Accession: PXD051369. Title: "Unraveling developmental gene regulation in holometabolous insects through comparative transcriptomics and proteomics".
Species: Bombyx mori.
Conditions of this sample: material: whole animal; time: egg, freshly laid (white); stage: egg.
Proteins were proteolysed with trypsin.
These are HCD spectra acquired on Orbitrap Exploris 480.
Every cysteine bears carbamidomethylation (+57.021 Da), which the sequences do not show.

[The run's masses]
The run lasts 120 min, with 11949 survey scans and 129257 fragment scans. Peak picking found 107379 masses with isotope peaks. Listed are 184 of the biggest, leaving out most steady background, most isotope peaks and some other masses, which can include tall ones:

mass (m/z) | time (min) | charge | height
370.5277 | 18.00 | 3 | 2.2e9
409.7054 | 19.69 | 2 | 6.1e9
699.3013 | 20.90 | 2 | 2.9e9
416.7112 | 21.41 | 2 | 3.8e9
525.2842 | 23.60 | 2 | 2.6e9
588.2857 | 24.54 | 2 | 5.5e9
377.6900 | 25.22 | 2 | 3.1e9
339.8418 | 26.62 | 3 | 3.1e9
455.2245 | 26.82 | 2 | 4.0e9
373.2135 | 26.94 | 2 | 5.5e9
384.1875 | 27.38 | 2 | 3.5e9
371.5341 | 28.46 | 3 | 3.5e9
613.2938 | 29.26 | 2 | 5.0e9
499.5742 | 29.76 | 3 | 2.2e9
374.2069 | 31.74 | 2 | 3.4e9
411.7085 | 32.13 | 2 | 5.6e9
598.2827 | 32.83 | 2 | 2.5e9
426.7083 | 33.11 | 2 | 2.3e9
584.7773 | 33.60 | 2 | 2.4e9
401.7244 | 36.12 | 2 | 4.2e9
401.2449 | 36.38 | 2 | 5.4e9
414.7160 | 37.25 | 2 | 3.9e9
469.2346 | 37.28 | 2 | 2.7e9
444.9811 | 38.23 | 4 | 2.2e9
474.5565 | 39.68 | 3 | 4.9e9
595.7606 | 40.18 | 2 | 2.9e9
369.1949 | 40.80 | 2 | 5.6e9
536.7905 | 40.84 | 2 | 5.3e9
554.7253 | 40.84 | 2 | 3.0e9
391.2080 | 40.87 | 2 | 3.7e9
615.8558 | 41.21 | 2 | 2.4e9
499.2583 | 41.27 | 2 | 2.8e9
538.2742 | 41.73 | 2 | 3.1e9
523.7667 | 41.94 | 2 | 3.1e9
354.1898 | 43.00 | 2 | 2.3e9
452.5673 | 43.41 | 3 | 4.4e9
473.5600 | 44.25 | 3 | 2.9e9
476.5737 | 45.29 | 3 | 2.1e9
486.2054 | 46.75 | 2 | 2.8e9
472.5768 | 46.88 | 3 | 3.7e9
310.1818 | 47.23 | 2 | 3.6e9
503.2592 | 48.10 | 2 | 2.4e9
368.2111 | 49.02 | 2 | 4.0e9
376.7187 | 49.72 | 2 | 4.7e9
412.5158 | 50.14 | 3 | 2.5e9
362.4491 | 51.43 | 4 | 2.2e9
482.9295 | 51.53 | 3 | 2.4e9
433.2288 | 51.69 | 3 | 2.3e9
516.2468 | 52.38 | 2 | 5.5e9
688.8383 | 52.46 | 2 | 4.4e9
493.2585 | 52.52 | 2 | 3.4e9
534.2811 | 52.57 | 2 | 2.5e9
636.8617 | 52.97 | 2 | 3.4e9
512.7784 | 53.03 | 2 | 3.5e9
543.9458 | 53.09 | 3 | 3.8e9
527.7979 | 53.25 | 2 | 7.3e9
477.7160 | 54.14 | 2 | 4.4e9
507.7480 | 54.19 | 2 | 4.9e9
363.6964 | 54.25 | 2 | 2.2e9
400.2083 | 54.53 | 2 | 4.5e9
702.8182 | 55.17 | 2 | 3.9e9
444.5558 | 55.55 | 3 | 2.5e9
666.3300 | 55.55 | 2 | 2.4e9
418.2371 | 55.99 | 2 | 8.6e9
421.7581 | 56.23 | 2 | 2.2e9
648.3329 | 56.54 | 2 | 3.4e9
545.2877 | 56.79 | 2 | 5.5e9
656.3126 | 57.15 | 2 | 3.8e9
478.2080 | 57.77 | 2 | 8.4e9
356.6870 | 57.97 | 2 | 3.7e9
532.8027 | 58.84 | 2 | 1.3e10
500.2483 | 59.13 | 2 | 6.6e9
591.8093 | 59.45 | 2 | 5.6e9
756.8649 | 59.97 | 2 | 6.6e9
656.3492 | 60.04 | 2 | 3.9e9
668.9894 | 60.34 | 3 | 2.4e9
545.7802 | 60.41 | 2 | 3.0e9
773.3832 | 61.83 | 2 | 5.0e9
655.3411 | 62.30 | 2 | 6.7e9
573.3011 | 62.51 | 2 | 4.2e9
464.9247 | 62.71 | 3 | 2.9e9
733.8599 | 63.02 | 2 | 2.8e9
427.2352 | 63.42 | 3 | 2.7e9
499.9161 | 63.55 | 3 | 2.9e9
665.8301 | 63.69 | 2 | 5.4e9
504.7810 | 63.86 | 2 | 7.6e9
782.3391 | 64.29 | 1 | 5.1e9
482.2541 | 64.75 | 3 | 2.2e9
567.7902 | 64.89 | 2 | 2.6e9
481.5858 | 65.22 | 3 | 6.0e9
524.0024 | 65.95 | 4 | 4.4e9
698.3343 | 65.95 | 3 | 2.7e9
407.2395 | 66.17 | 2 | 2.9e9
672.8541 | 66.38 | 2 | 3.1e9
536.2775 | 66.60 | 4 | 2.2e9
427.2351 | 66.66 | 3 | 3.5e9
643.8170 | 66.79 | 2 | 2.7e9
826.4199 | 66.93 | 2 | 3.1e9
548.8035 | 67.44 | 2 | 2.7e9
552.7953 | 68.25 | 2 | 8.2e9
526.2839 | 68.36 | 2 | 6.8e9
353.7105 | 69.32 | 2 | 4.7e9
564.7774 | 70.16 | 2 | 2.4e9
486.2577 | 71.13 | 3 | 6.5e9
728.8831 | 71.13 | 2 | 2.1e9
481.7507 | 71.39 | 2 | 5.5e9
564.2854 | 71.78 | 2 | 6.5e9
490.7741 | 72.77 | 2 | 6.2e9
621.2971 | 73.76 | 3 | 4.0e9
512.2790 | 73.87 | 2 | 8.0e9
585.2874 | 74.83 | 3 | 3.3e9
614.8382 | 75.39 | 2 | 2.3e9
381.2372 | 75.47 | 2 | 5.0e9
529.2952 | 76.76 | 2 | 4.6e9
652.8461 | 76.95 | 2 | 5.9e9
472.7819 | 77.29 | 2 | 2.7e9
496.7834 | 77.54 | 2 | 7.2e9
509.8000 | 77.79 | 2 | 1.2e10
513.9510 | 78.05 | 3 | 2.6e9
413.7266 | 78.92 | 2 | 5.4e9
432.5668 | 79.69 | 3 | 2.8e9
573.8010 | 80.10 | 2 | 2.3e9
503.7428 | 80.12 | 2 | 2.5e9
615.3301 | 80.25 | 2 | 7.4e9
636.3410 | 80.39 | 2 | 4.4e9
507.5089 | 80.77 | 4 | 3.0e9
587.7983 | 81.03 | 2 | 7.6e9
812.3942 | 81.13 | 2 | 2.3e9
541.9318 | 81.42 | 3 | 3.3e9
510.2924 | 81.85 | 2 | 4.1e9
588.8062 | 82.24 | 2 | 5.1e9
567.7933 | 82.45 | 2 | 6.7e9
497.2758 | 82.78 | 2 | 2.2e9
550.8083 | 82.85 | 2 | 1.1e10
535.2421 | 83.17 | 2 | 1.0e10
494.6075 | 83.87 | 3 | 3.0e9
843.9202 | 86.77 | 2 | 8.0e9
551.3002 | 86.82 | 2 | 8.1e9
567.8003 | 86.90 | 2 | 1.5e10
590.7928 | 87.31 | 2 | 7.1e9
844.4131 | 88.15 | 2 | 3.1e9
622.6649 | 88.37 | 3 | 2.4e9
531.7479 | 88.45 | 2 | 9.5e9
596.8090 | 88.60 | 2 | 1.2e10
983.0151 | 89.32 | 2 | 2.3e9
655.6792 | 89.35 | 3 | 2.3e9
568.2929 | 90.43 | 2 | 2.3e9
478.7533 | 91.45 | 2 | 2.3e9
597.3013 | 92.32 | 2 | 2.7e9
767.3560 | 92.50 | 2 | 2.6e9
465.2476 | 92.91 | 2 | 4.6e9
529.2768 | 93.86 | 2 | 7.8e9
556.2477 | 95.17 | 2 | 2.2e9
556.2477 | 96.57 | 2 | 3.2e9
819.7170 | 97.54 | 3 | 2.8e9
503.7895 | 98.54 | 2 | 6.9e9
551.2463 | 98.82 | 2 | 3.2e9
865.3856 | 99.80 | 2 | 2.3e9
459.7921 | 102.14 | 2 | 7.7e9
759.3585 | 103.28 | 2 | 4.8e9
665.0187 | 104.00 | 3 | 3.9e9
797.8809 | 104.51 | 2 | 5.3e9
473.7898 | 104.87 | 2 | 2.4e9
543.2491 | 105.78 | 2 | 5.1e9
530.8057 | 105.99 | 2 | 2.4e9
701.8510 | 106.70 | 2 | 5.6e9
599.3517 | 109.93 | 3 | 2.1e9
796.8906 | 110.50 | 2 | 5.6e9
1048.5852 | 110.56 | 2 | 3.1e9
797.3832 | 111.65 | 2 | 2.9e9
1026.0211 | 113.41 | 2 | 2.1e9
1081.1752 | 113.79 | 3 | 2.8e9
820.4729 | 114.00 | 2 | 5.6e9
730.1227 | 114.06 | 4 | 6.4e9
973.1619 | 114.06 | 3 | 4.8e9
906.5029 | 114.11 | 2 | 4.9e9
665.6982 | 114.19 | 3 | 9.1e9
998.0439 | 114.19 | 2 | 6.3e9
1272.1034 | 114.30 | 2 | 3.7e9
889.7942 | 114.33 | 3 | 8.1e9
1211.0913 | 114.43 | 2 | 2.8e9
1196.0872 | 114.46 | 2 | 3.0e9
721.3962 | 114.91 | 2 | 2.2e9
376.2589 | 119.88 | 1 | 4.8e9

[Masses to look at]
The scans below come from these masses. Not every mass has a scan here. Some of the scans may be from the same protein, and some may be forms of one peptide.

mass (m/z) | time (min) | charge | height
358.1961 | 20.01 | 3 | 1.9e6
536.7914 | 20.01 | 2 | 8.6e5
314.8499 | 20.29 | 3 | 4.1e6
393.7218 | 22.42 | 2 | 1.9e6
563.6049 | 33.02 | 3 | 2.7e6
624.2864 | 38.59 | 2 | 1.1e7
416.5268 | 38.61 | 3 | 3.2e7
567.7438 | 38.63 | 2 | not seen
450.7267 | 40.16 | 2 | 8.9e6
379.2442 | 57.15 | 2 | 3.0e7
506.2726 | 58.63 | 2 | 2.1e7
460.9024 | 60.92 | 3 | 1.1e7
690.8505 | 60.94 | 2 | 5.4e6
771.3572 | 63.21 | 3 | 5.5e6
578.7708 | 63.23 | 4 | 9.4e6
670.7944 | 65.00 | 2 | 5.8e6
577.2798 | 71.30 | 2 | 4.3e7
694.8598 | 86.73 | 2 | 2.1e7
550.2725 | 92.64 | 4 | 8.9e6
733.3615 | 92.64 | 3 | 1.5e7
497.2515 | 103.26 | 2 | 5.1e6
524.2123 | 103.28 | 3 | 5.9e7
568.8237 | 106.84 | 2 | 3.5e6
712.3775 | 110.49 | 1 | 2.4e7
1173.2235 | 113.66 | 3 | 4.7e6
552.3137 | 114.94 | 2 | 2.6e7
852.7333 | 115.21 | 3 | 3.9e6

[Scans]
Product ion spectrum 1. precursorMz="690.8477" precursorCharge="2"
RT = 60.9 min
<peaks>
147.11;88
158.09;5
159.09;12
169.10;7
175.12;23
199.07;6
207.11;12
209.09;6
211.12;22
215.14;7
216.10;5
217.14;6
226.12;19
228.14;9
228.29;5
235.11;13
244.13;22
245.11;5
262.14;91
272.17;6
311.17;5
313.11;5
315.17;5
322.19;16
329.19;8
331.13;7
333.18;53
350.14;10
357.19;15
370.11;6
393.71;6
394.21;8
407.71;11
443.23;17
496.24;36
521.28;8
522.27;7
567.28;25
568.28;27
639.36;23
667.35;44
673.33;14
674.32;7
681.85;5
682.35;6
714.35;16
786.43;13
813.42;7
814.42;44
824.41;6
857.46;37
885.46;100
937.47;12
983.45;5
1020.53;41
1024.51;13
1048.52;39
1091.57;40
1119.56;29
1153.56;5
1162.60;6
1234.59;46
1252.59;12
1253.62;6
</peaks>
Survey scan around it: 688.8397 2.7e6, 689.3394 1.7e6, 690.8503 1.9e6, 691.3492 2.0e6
Ion assignments:
- y(1) +K, 147.11
- y(2) +D, 262.14
- y(3) +A, 333.18
- y(4) +Y, 496.24
- y(5) +A, 567.28
- y(6) +F, 714.35
- y(7) +V, 813.42
- y(9) +PN, 1024.51
- y(10) +E, 1153.56
- b(2) +AR, 228.14
- b(3) +E, 357.19
- b(5) +PN, 568.28
- b(6) +V, 667.35
- b(7) +F, 814.42
- b(7)^2, 407.71
- b(8) +A, 885.46
- b(8)^2, 443.23
- b(9) +Y, 1048.52
- b(10) +A, 1119.56
- b(11) +D, 1234.59
- y(2)-18, 244.13
- y(2)-17, 245.11
- y(3)-18, 315.17
- b(2)-17, 211.12
- a(3), 329.19
- a(6), 639.36
- a(7), 786.43
- a(8), 857.46
- a(9), 1020.53
- a(10), 1091.57
- precursor-18^2, 681.85
- precursor-17^2, 682.35
- int. AY-28, 207.11
- int. AY, 235.11
- int. PNV, 311.17
- int. YAD, 350.14
Best candidate: AREPNVFAYADK
Estimated probability: 0.99
Source protein: Paralytic peptide binding protein 2 (PPBP2, B5BSX5)

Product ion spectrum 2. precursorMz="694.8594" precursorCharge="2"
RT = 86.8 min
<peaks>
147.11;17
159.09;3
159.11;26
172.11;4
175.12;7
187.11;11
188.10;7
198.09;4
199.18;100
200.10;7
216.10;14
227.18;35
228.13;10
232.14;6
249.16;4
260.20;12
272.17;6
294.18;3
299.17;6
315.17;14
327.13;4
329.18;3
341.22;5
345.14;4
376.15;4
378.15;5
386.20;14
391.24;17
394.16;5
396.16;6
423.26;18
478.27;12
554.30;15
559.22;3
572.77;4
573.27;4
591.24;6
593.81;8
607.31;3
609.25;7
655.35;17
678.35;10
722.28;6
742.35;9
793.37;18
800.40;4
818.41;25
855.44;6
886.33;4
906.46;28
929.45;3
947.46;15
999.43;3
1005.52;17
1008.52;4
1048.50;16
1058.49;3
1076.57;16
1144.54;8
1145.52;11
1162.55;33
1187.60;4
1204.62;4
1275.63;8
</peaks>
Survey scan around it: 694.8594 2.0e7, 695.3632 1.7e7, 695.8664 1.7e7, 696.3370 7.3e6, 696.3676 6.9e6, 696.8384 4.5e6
Ion assignments:
- y(1) +K, 147.11
- y(2) +L, 260.20
- y(3) +Y, 423.26
- y(4) +M, 554.30
- y(5) +T, 655.35
- y(6) +Y, 818.41
- y(7) +E, 947.46
- y(8) +T, 1048.50
- y(9) +N, 1162.55
- y(10) +L, 1275.63
- b(2) +IL, 227.18
- b(3) +N, 341.22
- y(6)-18, 800.40
- y(7)-18, 929.45
- y(9)-18, 1144.54
- y(9)-17, 1145.52
- y(9)-18^2, 572.77
- y(9)-17^2, 573.27
- a(2), 199.18
- int. NT-28, 188.10
- int. NT-18, 198.09
- int. NT, 216.10
- int. LN, 228.13
- int. LNT, 329.18
- int. NTE, 345.14
- int. TEY-18, 376.15
- int. YTM-18, 378.15
- int. TEY, 394.16
- int. YTM, 396.16
- int. YTMY, 559.22
Best candidate: ILNTEYTMYLK
Estimated probability: 0.99
Source protein: Paralytic peptide binding protein 2 (PPBP2, B5BSX5)

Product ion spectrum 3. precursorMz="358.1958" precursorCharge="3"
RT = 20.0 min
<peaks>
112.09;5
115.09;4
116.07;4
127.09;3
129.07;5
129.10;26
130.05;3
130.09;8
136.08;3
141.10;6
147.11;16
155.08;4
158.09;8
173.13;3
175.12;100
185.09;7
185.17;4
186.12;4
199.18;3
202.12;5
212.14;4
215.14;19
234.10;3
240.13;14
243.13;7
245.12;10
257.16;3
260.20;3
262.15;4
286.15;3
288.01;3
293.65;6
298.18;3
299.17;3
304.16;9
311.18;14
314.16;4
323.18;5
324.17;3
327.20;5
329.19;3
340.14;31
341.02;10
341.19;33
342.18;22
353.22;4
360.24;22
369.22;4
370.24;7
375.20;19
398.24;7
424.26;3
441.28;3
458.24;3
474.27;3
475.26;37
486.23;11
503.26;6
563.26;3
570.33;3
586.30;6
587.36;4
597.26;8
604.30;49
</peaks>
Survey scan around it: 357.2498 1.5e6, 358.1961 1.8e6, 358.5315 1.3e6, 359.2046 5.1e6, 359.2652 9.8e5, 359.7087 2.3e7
Ion assignments:
- y(1) +R, 175.12
- y(2) +E, 304.16
- y(3) +A, 375.20
- y(4) +Q, 503.26
- b(2) +KQ, 257.16
- b(4) +AL, 441.28
- b(5) +E, 570.33
- y(1)-17, 158.09
- y(2)-18, 286.15
- y(4)-17, 486.23
- b(2)-17, 240.13
- b(4)-17, 424.26
- b(4)-18^2, 212.14
- imm(R-17), 112.09
Best candidate: KQALEQAER
Estimated probability: 0.95
Source protein: Major facilitator superfamily (MFS) profile domain-containing protein (A0A8R1WKU9)

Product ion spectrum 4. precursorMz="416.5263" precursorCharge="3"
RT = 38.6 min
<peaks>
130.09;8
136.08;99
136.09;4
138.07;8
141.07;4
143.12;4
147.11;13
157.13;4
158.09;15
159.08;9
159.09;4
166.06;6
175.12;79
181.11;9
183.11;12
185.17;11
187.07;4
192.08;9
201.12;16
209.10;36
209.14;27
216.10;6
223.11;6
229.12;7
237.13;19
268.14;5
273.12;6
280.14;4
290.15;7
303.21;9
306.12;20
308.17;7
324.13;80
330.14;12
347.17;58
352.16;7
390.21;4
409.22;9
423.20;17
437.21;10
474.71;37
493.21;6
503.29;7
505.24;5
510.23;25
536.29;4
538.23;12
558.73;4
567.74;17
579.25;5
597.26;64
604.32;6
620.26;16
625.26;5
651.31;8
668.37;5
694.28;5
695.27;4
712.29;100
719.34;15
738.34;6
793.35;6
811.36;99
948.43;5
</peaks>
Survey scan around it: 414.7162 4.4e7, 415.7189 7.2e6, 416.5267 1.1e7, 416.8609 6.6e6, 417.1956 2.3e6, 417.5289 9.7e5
Ion assignments:
- y(1) +R, 175.12
- y(2) +D, 290.15
- y(3) +G, 347.17
- y(4) +Y, 510.23
- y(5) +S, 597.26
- y(6) +D, 712.29
- y(7) +V, 811.36
- y(8) +H, 948.43
- y(8)^2, 474.71
- y(10)^2 +DA, 567.74
- b(2) +LD, 229.12
- b(4) +AH, 437.21
- b(6) +VD, 651.31
- b(7) +S, 738.34
- y(1)-17, 158.09
- y(2)-17, 273.12
- y(3)-17, 330.14
- y(4)-17, 493.21
- y(5)-18, 579.25
- y(6)-18, 694.28
- y(7)-18, 793.35
- y(10)-18^2, 558.73
- a(2), 201.12
- a(4), 409.22
- int. DA-28, 159.08
- int. AH-28, 181.11
- int. DA, 187.07
- int. AH, 209.10
- int. HV-28, 209.14
- int. HV, 237.13
- int. AHV, 308.17
- int. DAH, 324.13
- int. HVD, 352.16
- int. DAHV, 423.20
- imm(Y), 136.08
Best candidate: LDAHVDSYGDR
Estimated probability: 0.99
Source protein: Paralytic peptide binding protein 2 (PPBP2, B5BSX5)

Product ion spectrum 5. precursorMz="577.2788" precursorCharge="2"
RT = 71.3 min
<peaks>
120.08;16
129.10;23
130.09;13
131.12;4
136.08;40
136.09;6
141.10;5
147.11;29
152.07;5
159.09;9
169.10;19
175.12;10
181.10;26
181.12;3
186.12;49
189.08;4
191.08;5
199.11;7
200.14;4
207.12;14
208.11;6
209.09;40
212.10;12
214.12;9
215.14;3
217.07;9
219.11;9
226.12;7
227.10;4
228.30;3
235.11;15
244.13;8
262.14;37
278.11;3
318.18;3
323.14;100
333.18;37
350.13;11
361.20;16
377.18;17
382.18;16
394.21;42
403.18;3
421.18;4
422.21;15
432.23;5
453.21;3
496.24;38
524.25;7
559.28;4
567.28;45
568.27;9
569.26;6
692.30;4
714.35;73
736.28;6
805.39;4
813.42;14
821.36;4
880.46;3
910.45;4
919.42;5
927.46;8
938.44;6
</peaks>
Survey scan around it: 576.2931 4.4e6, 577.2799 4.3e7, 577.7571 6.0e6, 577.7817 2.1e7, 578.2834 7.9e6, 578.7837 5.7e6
Against scan 1, this peptide measures about 227.14 Da lighter. The peaks in common include that scan's y(1), y(2), y(3), y(4), y(5), y(6) and y(7).
Ion assignments:
- y(1) +K, 147.11
- y(2) +D, 262.14
- y(3) +A, 333.18
- y(4) +Y, 496.24
- y(5) +A, 567.28
- y(6) +F, 714.35
- y(7) +V, 813.42
- y(8) +N, 927.46
- b(2) +EP, 227.10
- y(1)-18, 129.10
- y(1)-17, 130.09
- y(2)-18, 244.13
- b(2)-18, 209.09
- b(3)-18, 323.14
- b(4)-18, 422.21
- a(2), 199.11
- precursor-18^2, 568.27
- int. NV-28, 186.12
- int. PN, 212.10
- int. NV, 214.12
- int. FA, 219.11
- int. AY, 235.11
- int. VFA, 318.18
- int. YAD, 350.13
- int. FAY, 382.18
- int. AYAD, 421.18
- int. FAYA, 453.21
- imm(F), 120.08
- imm(Y), 136.08
Best candidate: EPNVFAYADK
Estimated probability: 0.99
Source protein: Paralytic peptide binding protein 2 (PPBP2, B5BSX5)

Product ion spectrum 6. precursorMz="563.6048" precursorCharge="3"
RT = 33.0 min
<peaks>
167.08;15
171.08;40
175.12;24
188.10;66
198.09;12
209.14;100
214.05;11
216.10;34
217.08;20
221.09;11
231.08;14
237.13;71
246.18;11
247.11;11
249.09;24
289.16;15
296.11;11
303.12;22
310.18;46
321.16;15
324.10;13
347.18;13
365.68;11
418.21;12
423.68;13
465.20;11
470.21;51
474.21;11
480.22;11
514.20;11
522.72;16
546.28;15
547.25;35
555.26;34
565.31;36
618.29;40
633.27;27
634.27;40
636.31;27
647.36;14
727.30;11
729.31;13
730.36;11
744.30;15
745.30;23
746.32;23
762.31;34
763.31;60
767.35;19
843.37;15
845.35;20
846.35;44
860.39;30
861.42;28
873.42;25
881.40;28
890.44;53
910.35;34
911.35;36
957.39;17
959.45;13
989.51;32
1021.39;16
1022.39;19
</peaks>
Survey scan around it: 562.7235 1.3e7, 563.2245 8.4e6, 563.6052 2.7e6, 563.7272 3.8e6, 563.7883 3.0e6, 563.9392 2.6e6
Ion assignments: no assignments
Best candidate: none found

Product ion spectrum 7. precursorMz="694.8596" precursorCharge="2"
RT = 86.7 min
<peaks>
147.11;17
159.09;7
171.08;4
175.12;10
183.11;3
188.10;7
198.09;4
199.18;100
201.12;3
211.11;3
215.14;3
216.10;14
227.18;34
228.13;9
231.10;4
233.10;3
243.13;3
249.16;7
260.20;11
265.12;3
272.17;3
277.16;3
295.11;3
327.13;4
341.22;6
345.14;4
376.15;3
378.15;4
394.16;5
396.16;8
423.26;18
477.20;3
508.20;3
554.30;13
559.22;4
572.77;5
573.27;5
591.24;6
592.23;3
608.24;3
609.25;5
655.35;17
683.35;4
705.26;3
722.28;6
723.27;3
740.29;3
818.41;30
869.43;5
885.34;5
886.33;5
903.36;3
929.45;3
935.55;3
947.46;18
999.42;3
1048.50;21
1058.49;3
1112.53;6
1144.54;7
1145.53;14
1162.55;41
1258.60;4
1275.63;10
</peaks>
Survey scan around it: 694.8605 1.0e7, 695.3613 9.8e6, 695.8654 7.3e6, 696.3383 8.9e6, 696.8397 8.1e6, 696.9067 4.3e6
The same precursor as scan 2 and at about the same time. The peaks in common include scan 2's y(3), y(4), y(5), y(6), y(7), y(8), y(9) and y(10).
Ion assignments:
- y(1) +K, 147.11
- y(2) +L, 260.20
- y(3) +Y, 423.26
- y(4) +M, 554.30
- y(5) +T, 655.35
- y(6) +Y, 818.41
- y(7) +E, 947.46
- y(8) +T, 1048.50
- y(9) +N, 1162.55
- y(10) +L, 1275.63
- b(2) +IL, 227.18
- b(3) +N, 341.22
- y(7)-18, 929.45
- y(9)-18, 1144.54
- y(9)-17, 1145.53
- y(9)-18^2, 572.77
- y(9)-17^2, 573.27
- y(10)-17, 1258.60
- a(2), 199.18
- int. NT-28, 188.10
- int. NT-18, 198.09
- int. NT, 216.10
- int. LN, 228.13
- int. TE, 231.10
- int. TM, 233.10
- int. YL-28, 249.16
- int. YT, 265.12
- int. YL, 277.16
- int. MY, 295.11
- int. NTE-18, 327.13
- int. NTE, 345.14
- int. YTM-18, 378.15
- int. TEY, 394.16
- int. YTM, 396.16
- int. NTEY, 508.20
- int. YTMY, 559.22
Best candidate: ILNTEYTMYLK
Estimated probability: 0.99
Source protein: Paralytic peptide binding protein 2 (PPBP2, B5BSX5)

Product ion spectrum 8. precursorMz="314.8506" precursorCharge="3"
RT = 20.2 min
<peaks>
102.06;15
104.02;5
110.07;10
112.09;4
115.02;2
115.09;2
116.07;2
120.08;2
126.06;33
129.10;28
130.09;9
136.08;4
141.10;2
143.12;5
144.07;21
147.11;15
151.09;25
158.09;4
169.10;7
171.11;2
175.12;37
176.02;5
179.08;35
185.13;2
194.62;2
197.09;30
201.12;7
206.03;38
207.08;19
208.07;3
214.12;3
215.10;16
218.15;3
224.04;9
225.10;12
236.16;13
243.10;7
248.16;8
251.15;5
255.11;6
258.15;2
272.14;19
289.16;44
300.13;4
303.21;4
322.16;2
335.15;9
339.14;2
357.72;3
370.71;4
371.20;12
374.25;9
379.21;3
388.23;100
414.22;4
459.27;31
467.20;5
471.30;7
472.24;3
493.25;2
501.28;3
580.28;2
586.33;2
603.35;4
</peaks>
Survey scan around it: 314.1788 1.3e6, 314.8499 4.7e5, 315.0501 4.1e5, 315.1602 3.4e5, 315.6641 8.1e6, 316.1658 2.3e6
Ion assignments:
- y(1) +R, 175.12
- y(2) +K, 303.21
- y(3) +A, 374.25
- y(4) +P, 471.30
- y(4)^2, 236.16
- y(6)^2 +KD, 357.72
- b(4), 472.24
- y(1)-17, 158.09
- a(2), 201.12
- imm(R-17), 112.09
Best candidate: DLKDPAKR
Estimated probability: 0.90
Source protein: 60S ribosomal protein L27 (RpL27, Q5UAR2)

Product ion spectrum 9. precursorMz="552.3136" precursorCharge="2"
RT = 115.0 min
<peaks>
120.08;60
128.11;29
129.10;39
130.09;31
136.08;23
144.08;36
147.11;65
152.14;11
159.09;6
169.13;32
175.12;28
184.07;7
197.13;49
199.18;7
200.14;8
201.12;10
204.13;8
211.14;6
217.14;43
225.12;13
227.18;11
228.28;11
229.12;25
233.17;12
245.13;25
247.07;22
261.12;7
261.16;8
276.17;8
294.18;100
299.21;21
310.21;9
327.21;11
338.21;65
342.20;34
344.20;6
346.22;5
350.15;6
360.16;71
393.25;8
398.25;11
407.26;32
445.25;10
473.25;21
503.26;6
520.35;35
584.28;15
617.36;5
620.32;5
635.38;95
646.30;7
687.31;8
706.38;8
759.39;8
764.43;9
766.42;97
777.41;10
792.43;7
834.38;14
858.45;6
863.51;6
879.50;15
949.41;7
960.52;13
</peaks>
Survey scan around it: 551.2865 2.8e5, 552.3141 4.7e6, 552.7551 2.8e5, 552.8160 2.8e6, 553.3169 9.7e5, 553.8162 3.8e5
Ion assignments:
- y(1) +K, 147.11
- y(2) +F, 294.18
- y(3) +L, 407.26
- y(4) +L, 520.35
- y(5) +D, 635.38
- y(6) +M, 766.42
- y(7) +L, 879.50
- b(2) +[Gln->pyro-Glu]-QL, 225.12
- b(3) +L, 338.21
- b(5) +MD, 584.28
- y(1)-18, 129.10
- y(1)-17, 130.09
- y(2)-18, 276.17
- y(5)-18, 617.36
- b(7)-18, 792.43
- a(2), 197.13
- a(3), 310.21
- int. LL-28, 199.18
- int. DL-28, 201.12
- int. LL, 227.18
- int. DL, 229.12
- int. LF-28, 233.17
- int. MD, 247.07
- int. LF, 261.16
- int. DLL, 342.20
- int. LMD, 360.16
- int. LLMD, 473.25
- imm(F), 120.08
Best candidate: [Gln->pyro-Glu]-QLLMDLLFK
Estimated probability: 0.99
Source protein: Paralytic peptide binding protein 2 (PPBP2, B5BSX5)

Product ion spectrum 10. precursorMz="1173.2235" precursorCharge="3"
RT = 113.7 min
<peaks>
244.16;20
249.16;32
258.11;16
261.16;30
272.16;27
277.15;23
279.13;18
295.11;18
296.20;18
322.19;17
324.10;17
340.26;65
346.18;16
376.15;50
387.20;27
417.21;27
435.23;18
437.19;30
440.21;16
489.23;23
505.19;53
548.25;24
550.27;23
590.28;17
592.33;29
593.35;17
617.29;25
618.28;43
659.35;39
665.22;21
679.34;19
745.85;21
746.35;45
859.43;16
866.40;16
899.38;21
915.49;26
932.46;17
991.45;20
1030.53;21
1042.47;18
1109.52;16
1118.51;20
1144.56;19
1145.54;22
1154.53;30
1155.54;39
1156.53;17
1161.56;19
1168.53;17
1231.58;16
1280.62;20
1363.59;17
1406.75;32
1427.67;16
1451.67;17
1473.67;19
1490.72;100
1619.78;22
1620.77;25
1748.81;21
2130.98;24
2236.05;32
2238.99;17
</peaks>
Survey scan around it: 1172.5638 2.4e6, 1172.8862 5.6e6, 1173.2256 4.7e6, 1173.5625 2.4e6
Ion assignments:
- y(2) +NK, 261.16
- y(5) +AFL, 592.33
- y(8) +SHV, 915.49
- y(9) +D, 1030.53
- y(10) +M, 1161.56
- y(13) +PTM, 1490.72
- y(13)^2, 745.85
- y(14) +E, 1619.78
- y(19), 2236.05
- y(19)^2, 1118.51
- b(3) +LLL, 340.26
- b(10), 1280.62
- y(10)-17, 1144.56
- y(13)-17, 1473.67
- y(19)-18^2, 1109.52
- int. PDY, 376.15
- int. LYC, 437.19
- int. LPDY, 489.23
- int. PDYE, 505.19
- int. LLYC, 550.27
- int. PDYLQ, 617.29
- int. PDYEL, 618.28
Best candidate: LLLYCPDYELPDYLQEPTMMDSHVAFLNK isolated at M+2
Estimated probability: 0.90
Source protein: Paralytic peptide binding protein 2 (PPBP2, B5BSX5)

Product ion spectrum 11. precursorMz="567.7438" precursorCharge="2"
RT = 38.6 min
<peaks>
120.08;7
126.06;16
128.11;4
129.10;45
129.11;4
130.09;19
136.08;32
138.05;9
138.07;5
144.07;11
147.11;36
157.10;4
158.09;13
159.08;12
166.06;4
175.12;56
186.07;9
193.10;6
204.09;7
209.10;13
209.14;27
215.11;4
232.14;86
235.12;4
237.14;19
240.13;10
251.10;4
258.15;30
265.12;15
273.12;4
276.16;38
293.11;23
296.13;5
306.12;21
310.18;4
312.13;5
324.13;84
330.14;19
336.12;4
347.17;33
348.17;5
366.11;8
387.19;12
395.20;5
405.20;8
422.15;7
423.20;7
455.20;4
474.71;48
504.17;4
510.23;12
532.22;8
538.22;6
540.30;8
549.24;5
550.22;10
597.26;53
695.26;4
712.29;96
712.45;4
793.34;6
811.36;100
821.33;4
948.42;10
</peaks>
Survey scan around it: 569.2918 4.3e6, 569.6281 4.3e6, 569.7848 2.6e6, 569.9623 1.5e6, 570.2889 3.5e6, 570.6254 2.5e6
Against scan 4, this peptide measures about 113.08 Da lighter. Recurring here: scan 4's y(1), y(3), y(4), y(5), y(6), y(7), y(8) and y(8)^2. Moved by the same mass: scan 4's b(4) to 324.13 (b(3) here), b(6) to 538.22 (b(5) here).
Ion assignments:
- y(1) +R, 175.12
- y(3) +GD, 347.17
- y(4) +Y, 510.23
- y(5) +S, 597.26
- y(6) +D, 712.29
- y(7) +V, 811.36
- y(8) +H, 948.42
- y(8)^2, 474.71
- b(3) +DAH, 324.13
- b(4) +V, 423.20
- b(5) +D, 538.22
- y(1)-17, 158.09
- y(2)-17, 273.12
- y(3)-17, 330.14
- y(6)-17, 695.26
- y(7)-18, 793.34
- b(3)-18, 306.12
- a(2), 159.08
- a(4), 395.20
- int. AH, 209.10
- int. HV-28, 209.14
- int. HV, 237.14
- int. SY, 251.10
- int. YGD, 336.12
- imm(R), 129.11
- imm(Y), 136.08
Best candidate: DAHVDSYGDR
Estimated probability: 0.99
Source protein: Paralytic peptide binding protein 2 (PPBP2, B5BSX5)

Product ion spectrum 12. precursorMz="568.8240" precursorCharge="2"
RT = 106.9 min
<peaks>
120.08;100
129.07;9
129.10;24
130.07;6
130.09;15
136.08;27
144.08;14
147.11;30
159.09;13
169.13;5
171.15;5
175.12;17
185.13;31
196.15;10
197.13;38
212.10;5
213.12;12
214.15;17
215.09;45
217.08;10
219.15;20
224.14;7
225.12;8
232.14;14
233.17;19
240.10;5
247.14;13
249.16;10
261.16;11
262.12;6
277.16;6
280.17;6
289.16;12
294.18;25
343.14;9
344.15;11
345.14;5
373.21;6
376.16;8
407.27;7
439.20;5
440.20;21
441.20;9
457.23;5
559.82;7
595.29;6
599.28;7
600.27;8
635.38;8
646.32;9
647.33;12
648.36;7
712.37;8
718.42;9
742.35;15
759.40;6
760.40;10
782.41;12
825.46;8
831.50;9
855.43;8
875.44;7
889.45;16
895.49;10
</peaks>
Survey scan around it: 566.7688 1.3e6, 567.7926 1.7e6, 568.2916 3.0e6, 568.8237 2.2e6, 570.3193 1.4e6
Against scan 9, this peptide measures about 33.02 Da heavier. The peaks in common include that scan's y(1), y(2), y(3) and y(5).
Ion assignments:
- y(1) +K, 147.11
- y(2) +F, 294.18
- y(3) +L, 407.27
- y(5) +DL, 635.38
- y(6) +M[Oxidation], 782.41
- y(7) +L, 895.49
- y(1)-18, 129.10
- y(1)-17, 130.09
- y(2)-17, 277.16
- y(6)-64, 718.42
- y(7)-64, 831.50
- b(2)-18, 224.14
- b(2)-17, 225.12
- b(5)-18, 599.28
- b(5)-17, 600.27
- b(6)-18, 712.37
- b(7)-18, 825.46
- a(2), 214.15
- precursor-18^2, 559.82
- int. LM[Oxidation]D, 376.16
- imm(F), 120.08
Best candidate: QLLM[Oxidation]DLLFK
Estimated probability: 0.99
Source protein: Paralytic peptide binding protein 2 (PPBP2, B5BSX5)

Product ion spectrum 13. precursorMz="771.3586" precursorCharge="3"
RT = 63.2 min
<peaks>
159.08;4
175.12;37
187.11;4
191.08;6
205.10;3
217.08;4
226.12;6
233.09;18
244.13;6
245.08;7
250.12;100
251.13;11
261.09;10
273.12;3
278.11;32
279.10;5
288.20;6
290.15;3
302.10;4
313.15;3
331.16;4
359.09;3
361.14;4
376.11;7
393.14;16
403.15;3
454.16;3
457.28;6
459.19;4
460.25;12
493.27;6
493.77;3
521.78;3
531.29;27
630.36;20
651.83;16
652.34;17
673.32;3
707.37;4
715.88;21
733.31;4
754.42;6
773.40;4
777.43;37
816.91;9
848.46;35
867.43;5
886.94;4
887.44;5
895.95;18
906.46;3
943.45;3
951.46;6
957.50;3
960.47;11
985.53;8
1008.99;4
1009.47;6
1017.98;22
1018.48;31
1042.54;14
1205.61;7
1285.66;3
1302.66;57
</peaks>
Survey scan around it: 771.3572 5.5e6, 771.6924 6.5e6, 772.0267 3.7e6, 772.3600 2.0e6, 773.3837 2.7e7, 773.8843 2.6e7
Ion assignments:
- y(1) +R, 175.12
- y(2) +D, 290.15
- y(4) +GI, 460.25
- y(5) +A, 531.29
- y(6) +V, 630.36
- y(7) +F, 777.43
- y(8) +A, 848.46
- y(9) +H, 985.53
- y(9)^2, 493.27
- y(10) +G, 1042.54
- y(10)^2, 521.78
- y(11) +Y, 1205.61
- y(12) +P, 1302.66
- y(12)^2, 651.83
- y(13)^2 +K, 715.88
- y(14)^2 +D, 773.40
- y(15)^2 +S, 816.91
- y(16)^2 +T, 867.43
- y(17)^2 +G, 895.95
- y(18)^2 +E, 960.47
- y(19)^2 +D, 1017.98
- b(2) +NY, 278.11
- b(3) +D, 393.14
- y(2)-17, 273.12
- y(13)-17^2, 707.37
- y(17)-18^2, 886.94
- y(17)-17^2, 887.44
- y(18)-18^2, 951.46
- y(19)-17^2, 1009.47
- b(2)-17, 261.09
- b(3)-17, 376.11
- a(2), 250.12
- int. GT, 159.08
- int. DE-28, 217.08
- int. DK, 244.13
- int. DE, 245.08
- int. DEG, 302.10
- int. SDK-18, 313.15
- int. SDK, 331.16
- int. GTSD, 361.14
- int. DEGT, 403.15
- y(12)^2 isotope, 652.34
- y(19)^2 isotope, 1018.48
Best candidate: NYDEGTSDKPYGHAFVAGIDR
Estimated probability: 0.99
Source protein: 60S ribosomal protein L27 (RpL27, Q5UAR2)

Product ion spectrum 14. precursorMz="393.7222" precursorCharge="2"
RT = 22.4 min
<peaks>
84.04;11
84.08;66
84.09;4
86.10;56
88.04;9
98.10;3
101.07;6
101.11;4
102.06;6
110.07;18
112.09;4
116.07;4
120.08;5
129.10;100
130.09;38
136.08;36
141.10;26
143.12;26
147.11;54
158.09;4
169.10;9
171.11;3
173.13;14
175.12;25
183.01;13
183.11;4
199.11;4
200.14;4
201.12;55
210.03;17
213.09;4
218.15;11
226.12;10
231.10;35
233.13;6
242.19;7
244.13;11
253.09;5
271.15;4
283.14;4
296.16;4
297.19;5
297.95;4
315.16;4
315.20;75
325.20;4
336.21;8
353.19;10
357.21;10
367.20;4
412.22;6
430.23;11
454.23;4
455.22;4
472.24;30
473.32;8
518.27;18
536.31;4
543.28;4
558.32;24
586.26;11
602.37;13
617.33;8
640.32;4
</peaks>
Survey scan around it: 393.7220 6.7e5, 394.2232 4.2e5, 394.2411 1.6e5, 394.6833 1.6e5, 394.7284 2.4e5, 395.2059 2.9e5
Against scan 8, this peptide measures about 156.10 Da lighter. Shared peaks include that scan's b(4). Shifted by that mass: scan 8's y(2) to 147.11 (y(1) here), y(3) to 218.15 (y(2) here), y(4) to 315.20 (y(3) here).
Ion assignments:
- y(1) +K, 147.11
- y(2) +A, 218.15
- y(3) +P, 315.20
- y(4) +D, 430.23
- y(5) +K, 558.32
- y(6)^2 +L, 336.21
- b(3) +DLK, 357.21
- b(4) +D, 472.24
- b(6) +PA, 640.32
- y(1)-18, 129.10
- y(1)-17, 130.09
- y(2)-18, 200.14
- y(3)-18, 297.19
- y(4)-18, 412.22
- y(5)-17^2, 271.15
- b(4)-18, 454.23
- b(4)-17, 455.22
- a(1), 88.04
- a(2), 201.12
- int. PA-28, 141.10
- int. PA, 169.10
- int. DP, 213.09
- int. LK, 242.19
- int. KD, 244.13
- imm(K-17), 84.08
- imm(L/I), 86.10
- imm(K), 101.11
Best candidate: DLKDPAK
Estimated probability: 0.99
Source protein: 60S ribosomal protein L27 (RpL27, Q5UAR2)

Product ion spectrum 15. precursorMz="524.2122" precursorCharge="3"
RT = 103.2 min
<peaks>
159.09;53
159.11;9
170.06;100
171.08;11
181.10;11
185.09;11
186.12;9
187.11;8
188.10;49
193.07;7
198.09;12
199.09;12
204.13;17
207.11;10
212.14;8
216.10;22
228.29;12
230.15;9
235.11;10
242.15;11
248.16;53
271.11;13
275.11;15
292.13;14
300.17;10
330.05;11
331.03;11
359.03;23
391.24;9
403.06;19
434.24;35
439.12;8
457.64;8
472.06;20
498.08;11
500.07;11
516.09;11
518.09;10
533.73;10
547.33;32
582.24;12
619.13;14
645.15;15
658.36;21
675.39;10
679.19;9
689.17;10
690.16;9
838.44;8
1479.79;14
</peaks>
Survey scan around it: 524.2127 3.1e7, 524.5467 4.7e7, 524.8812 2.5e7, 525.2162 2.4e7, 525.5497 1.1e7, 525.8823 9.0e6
Ion assignments: no assignments
Best candidate: no reliable match

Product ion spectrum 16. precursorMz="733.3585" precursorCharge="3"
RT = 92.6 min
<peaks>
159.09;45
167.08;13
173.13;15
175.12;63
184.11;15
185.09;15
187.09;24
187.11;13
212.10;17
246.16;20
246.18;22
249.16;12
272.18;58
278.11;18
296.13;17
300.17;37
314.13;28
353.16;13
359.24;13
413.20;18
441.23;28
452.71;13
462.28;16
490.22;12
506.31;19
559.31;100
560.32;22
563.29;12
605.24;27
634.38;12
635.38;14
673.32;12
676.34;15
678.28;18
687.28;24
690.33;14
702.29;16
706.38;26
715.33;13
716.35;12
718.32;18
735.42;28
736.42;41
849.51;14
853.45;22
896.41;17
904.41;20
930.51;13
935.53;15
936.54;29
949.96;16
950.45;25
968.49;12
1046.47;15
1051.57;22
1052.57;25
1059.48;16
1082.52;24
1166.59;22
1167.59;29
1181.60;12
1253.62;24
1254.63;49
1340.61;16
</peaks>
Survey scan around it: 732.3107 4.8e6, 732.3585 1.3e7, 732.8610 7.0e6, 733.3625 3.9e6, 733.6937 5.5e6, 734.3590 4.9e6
Ion assignments:
- y(2) +VK, 246.18
- y(5) +PSE, 559.31
- y(6) +F, 706.38
- y(7) +F, 853.45
- y(8) +D, 968.49
- y(9) +N, 1082.52
- y(10) +V, 1181.60
- y(17)^2, 949.96
- b(2) +LW, 300.17
- b(8), 904.41
- b(8)^2, 452.71
- b(12)^2, 673.32
- y(8)-18, 950.45
- a(2), 272.18
- int. PSE-18, 296.13
- int. PSE, 314.13
- int. SAGH, 353.16
- int. PSEV, 413.20
- imm(W), 159.09
Best candidate: LWSAGHHDIVNDFFPSEVK
Estimated probability: 0.99
Source protein: Paralytic peptide binding protein 2 (PPBP2, B5BSX5)

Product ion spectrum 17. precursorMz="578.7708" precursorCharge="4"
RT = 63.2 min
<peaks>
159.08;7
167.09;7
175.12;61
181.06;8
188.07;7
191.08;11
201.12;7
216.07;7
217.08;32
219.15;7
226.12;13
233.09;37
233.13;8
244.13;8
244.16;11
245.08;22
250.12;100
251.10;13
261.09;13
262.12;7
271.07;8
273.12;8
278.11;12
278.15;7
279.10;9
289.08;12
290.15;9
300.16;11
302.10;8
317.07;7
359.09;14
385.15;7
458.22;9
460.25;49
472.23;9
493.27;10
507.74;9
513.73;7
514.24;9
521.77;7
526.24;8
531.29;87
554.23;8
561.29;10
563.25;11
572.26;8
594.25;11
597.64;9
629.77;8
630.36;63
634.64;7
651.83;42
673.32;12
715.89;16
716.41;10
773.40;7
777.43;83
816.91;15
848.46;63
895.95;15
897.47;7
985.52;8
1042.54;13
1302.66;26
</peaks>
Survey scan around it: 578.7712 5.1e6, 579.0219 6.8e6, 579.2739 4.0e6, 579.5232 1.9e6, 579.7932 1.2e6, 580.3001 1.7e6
The same neutral mass as scan 13, in a different charge state and at about the same time. Recurring here: scan 13's y(10), y(10)^2, y(12), y(12)^2, y(13)^2, y(14)^2, y(15)^2 and y(17)^2.
Ion assignments:
- y(1) +R, 175.12
- y(2) +D, 290.15
- y(4) +GI, 460.25
- y(5) +A, 531.29
- y(6) +V, 630.36
- y(7) +F, 777.43
- y(8) +A, 848.46
- y(9) +H, 985.52
- y(9)^2, 493.27
- y(10) +G, 1042.54
- y(10)^2, 521.77
- y(12) +PY, 1302.66
- y(12)^2, 651.83
- y(13)^2 +K, 715.89
- y(14)^2 +D, 773.40
- y(15)^2 +S, 816.91
- y(17)^2 +GT, 895.95
- y(17)^3, 597.64
- b(2) +NY, 278.11
- b(10)^2, 554.23
- y(2)-17, 273.12
- b(2)-17, 261.09
- a(2), 250.12
- int. GT, 159.08
- int. DE-28, 217.08
- int. DK, 244.13
- int. DE, 245.08
- int. YD, 279.10
- int. DEG, 302.10
- int. PYGHA, 526.24
Best candidate: NYDEGTSDKPYGHAFVAGIDR
Estimated probability: 0.99
Source protein: 60S ribosomal protein L27 (RpL27, Q5UAR2)

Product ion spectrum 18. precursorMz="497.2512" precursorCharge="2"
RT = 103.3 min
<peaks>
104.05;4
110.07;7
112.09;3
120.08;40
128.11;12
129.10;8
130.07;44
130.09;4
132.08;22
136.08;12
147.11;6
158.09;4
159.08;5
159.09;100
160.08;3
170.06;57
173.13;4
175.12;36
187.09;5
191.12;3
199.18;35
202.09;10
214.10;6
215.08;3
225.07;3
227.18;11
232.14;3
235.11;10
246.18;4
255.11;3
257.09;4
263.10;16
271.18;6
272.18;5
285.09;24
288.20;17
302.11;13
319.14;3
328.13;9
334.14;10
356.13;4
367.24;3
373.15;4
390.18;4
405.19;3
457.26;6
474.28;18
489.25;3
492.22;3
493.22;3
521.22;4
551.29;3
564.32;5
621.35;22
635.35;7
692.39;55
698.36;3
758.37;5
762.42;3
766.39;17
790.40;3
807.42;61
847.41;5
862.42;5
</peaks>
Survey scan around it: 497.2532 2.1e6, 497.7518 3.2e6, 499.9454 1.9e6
Ion assignments:
- y(1) +R, 175.12
- y(2) +I, 288.20
- y(3) +W, 474.28
- y(4) +F, 621.35
- y(5) +A, 692.39
- y(6) +D, 807.42
- b(2) +WD, 302.11
- b(3) +A, 373.15
- y(1)-17, 158.09
- y(2)-17, 271.18
- y(3)-17, 457.26
- int. DAF, 334.14
- int. AFW, 405.19
- imm(R-17), 112.09
- imm(F), 120.08
- imm(W), 159.09
Best candidate: WDAFWIR
Estimated probability: 0.99
Source protein: Major facilitator superfamily (MFS) profile domain-containing protein (A0A8R1WHI9)

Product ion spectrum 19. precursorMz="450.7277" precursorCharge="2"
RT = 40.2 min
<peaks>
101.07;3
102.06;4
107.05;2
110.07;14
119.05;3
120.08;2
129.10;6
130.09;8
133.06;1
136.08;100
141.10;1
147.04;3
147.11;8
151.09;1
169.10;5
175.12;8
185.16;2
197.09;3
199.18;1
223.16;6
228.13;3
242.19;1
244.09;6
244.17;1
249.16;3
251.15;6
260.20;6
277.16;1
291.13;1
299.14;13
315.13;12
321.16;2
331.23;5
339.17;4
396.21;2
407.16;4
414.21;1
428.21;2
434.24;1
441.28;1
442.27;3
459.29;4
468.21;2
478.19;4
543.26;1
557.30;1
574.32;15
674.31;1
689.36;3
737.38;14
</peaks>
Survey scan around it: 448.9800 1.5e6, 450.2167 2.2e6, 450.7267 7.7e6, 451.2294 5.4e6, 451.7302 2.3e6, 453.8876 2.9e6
Ion assignments:
- y(1) +K, 147.11
- y(2) +L, 260.20
- y(3) +A, 331.23
- y(4) +Q, 459.29
- y(5) +D, 574.32
- y(6) +Y, 737.38
- y(1)-18, 129.10
- y(1)-17, 130.09
- y(2)-18, 242.19
- y(4)-18, 441.28
- y(4)-17, 442.27
- y(5)-17, 557.30
- a(2), 299.14
- int. DQ, 244.09
- int. DQA, 315.13
- int. YDQ, 407.16
- int. DQAL, 428.21
- int. YDQA, 478.19
- imm(Q), 101.07
- imm(Y), 136.08
Best candidate: YYDQALK
Estimated probability: 0.99
Source protein: Paralytic peptide binding protein 2 (PPBP2, B5BSX5) (or a close relative)

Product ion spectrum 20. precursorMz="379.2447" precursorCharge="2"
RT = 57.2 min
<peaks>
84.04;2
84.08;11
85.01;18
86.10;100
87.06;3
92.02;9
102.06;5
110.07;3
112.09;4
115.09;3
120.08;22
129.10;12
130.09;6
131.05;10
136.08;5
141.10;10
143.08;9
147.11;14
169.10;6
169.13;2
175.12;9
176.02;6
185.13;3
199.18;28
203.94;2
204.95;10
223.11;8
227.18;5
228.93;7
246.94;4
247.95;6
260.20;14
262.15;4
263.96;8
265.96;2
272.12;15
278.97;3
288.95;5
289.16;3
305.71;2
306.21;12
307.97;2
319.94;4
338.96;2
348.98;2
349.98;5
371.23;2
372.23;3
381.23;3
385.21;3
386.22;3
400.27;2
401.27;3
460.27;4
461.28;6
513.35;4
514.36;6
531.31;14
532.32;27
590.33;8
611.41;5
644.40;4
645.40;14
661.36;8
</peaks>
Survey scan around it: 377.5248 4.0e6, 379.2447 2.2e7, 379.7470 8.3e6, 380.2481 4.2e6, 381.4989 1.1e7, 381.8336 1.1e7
Ion assignments:
- y(1) +K, 147.11
- y(2) +L, 260.20
- y(4) +AE, 460.27
- y(5) +A, 531.31
- y(6) +L, 644.40
- b(2) +LL, 227.18
- y(1)-18, 129.10
- y(1)-17, 130.09
- y(3)-18, 371.23
- a(2), 199.18
- int. AAE, 272.12
- int. LAAE, 385.21
- imm(E-18), 84.04
- imm(K-17), 84.08
- imm(L/I), 86.10
- imm(E), 102.06
Best candidate: LLAAELK
Estimated probability: 0.98
Source protein: Paralytic peptide binding protein 2 (PPBP2, B5BSX5)

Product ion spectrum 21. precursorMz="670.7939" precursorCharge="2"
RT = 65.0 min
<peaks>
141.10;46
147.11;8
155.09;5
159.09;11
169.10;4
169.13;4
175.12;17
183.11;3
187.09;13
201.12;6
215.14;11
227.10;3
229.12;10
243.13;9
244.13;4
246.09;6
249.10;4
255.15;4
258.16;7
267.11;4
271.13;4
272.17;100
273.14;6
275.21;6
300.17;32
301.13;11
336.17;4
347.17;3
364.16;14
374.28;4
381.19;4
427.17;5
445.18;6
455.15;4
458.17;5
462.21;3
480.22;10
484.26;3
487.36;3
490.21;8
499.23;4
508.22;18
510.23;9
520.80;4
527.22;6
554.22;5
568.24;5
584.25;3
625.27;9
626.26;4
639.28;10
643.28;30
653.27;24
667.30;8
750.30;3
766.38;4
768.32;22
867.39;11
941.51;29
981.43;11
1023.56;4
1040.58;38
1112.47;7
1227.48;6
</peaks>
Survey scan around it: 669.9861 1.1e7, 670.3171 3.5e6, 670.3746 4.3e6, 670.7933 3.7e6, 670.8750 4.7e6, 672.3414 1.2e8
Ion assignments:
- y(1) +R, 175.12
- y(3) +GD, 347.17
- y(4) +Y, 510.23
- y(5) +E, 639.28
- y(6) +E, 768.32
- y(7) +V, 867.39
- y(8) +N, 981.43
- y(9) +M, 1112.47
- b(2) +LD, 229.12
- y(6)-18, 750.30
- a(2), 201.12
Best candidate: LDMNVEEYGDR
Estimated probability: 0.99
Source protein: Paralytic peptide binding protein 2 (PPBP2, B5BSX5)

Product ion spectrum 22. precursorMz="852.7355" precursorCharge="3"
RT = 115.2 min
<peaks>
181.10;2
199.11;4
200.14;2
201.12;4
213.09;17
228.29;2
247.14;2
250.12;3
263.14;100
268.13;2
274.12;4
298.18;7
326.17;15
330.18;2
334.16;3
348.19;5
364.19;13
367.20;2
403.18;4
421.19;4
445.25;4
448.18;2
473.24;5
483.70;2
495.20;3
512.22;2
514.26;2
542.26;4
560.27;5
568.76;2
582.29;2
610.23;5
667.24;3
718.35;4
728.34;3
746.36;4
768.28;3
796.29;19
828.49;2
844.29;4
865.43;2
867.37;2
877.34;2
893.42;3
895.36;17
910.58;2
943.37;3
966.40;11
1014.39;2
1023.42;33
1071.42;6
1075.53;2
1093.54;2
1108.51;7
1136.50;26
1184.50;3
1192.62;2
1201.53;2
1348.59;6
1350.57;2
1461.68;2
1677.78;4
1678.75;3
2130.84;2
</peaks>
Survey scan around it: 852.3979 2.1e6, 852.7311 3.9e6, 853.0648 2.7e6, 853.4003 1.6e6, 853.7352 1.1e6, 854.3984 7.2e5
Ion assignments: no assignments
Best candidate: unknown

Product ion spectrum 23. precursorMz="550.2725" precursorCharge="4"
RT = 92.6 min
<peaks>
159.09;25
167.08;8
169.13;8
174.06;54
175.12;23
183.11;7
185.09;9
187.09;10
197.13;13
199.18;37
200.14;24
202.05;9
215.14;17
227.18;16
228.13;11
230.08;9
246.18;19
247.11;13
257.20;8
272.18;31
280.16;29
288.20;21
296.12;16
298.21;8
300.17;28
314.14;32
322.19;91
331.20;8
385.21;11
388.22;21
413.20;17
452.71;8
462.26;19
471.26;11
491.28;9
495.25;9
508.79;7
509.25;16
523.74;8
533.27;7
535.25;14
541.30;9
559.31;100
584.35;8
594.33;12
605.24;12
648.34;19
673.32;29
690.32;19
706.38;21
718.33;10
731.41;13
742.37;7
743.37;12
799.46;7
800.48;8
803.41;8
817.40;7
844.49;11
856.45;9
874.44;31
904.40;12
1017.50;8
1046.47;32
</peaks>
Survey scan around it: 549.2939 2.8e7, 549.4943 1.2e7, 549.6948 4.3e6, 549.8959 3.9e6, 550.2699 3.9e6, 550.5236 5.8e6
Same neutral mass as scan 16, in a different charge state and at about the same time. Recurring here: that scan's b(2), b(8), b(8)^2, b(12)^2, y(2), y(5) and y(6).
Ion assignments:
- y(2) +VK, 246.18
- y(4) +SE, 462.26
- y(5) +P, 559.31
- y(5)^2, 280.16
- y(6) +F, 706.38
- b(2) +LW, 300.17
- b(8), 904.40
- b(8)^2, 452.71
- b(9) +I, 1017.50
- b(9)^2, 509.25
- b(12)^2 +VND, 673.32
- y(5)-18, 541.30
- a(2), 272.18
- int. PSE-18, 296.12
- int. PSE, 314.14
- int. PSEV, 413.20
- imm(W), 159.09
Best candidate: LWSAGHHDIVNDFFPSEVK
Estimated probability: 0.90
Source protein: Paralytic peptide binding protein 2 (PPBP2, B5BSX5)

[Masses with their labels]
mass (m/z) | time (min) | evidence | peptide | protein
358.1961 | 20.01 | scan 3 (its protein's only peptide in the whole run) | KQALEQAER | Major facilitator superfamily (MFS) profile domain-containing protein (A0A8R1WKU9) (rests on one peptide)
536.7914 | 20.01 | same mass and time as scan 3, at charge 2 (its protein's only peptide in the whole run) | KQALEQAER | Major facilitator superfamily (MFS) profile domain-containing protein (A0A8R1WKU9) (rests on one peptide)
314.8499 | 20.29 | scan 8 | DLKDPAKR | RpL27
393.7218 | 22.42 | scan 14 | DLKDPAK | RpL27
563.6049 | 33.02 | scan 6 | unknown | -
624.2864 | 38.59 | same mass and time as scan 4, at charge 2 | LDAHVDSYGDR | PPBP2
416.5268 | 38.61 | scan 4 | LDAHVDSYGDR | PPBP2
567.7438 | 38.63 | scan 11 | DAHVDSYGDR | PPBP2
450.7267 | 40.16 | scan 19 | YYDQALK | PPBP2 (or a close relative)
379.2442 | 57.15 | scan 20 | LLAAELK | PPBP2
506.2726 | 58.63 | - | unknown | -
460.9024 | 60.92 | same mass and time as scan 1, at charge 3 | AREPNVFAYADK | PPBP2
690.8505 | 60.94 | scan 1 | AREPNVFAYADK | PPBP2
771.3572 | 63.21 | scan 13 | NYDEGTSDKPYGHAFVAGIDR | RpL27
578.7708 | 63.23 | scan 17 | NYDEGTSDKPYGHAFVAGIDR | RpL27
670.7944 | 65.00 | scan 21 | LDMNVEEYGDR | PPBP2
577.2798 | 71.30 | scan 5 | EPNVFAYADK | PPBP2
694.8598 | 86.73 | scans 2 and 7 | ILNTEYTMYLK | PPBP2
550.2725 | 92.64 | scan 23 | LWSAGHHDIVNDFFPSEVK | PPBP2
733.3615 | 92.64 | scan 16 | LWSAGHHDIVNDFFPSEVK | PPBP2
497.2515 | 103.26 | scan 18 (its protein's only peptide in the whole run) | WDAFWIR | Major facilitator superfamily (MFS) profile domain-containing protein (A0A8R1WHI9) (rests on one peptide)
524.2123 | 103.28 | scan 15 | unknown | -
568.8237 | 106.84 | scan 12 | QLLM[Oxidation]DLLFK | PPBP2
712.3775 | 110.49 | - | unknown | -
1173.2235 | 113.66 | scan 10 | LLLYCPDYELPDYLQEPTMMDSHVAFLNK isolated at M+2 | PPBP2
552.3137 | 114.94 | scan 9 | [Gln->pyro-Glu]-QLLMDLLFK | PPBP2
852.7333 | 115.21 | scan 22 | unknown | -

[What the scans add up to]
- Scans 1, 2, 4, 5, 7, 9, 10, 11, 12, 16, 19, 20, 21 and 23: 11 peptides of Paralytic peptide binding protein 2 (PPBP2, B5BSX5). These scans cover residues 151-157, 160-197, 233-263, 277-283, 325-346 and 387-397 of its 421 residues. 1 of the peptides could also come from a close relative.
- Scans 8, 13, 14 and 17: 3 peptides of 60S ribosomal protein L27 (RpL27, Q5UAR2). These scans cover residues 28-48 and 98-105 of its 134 residues.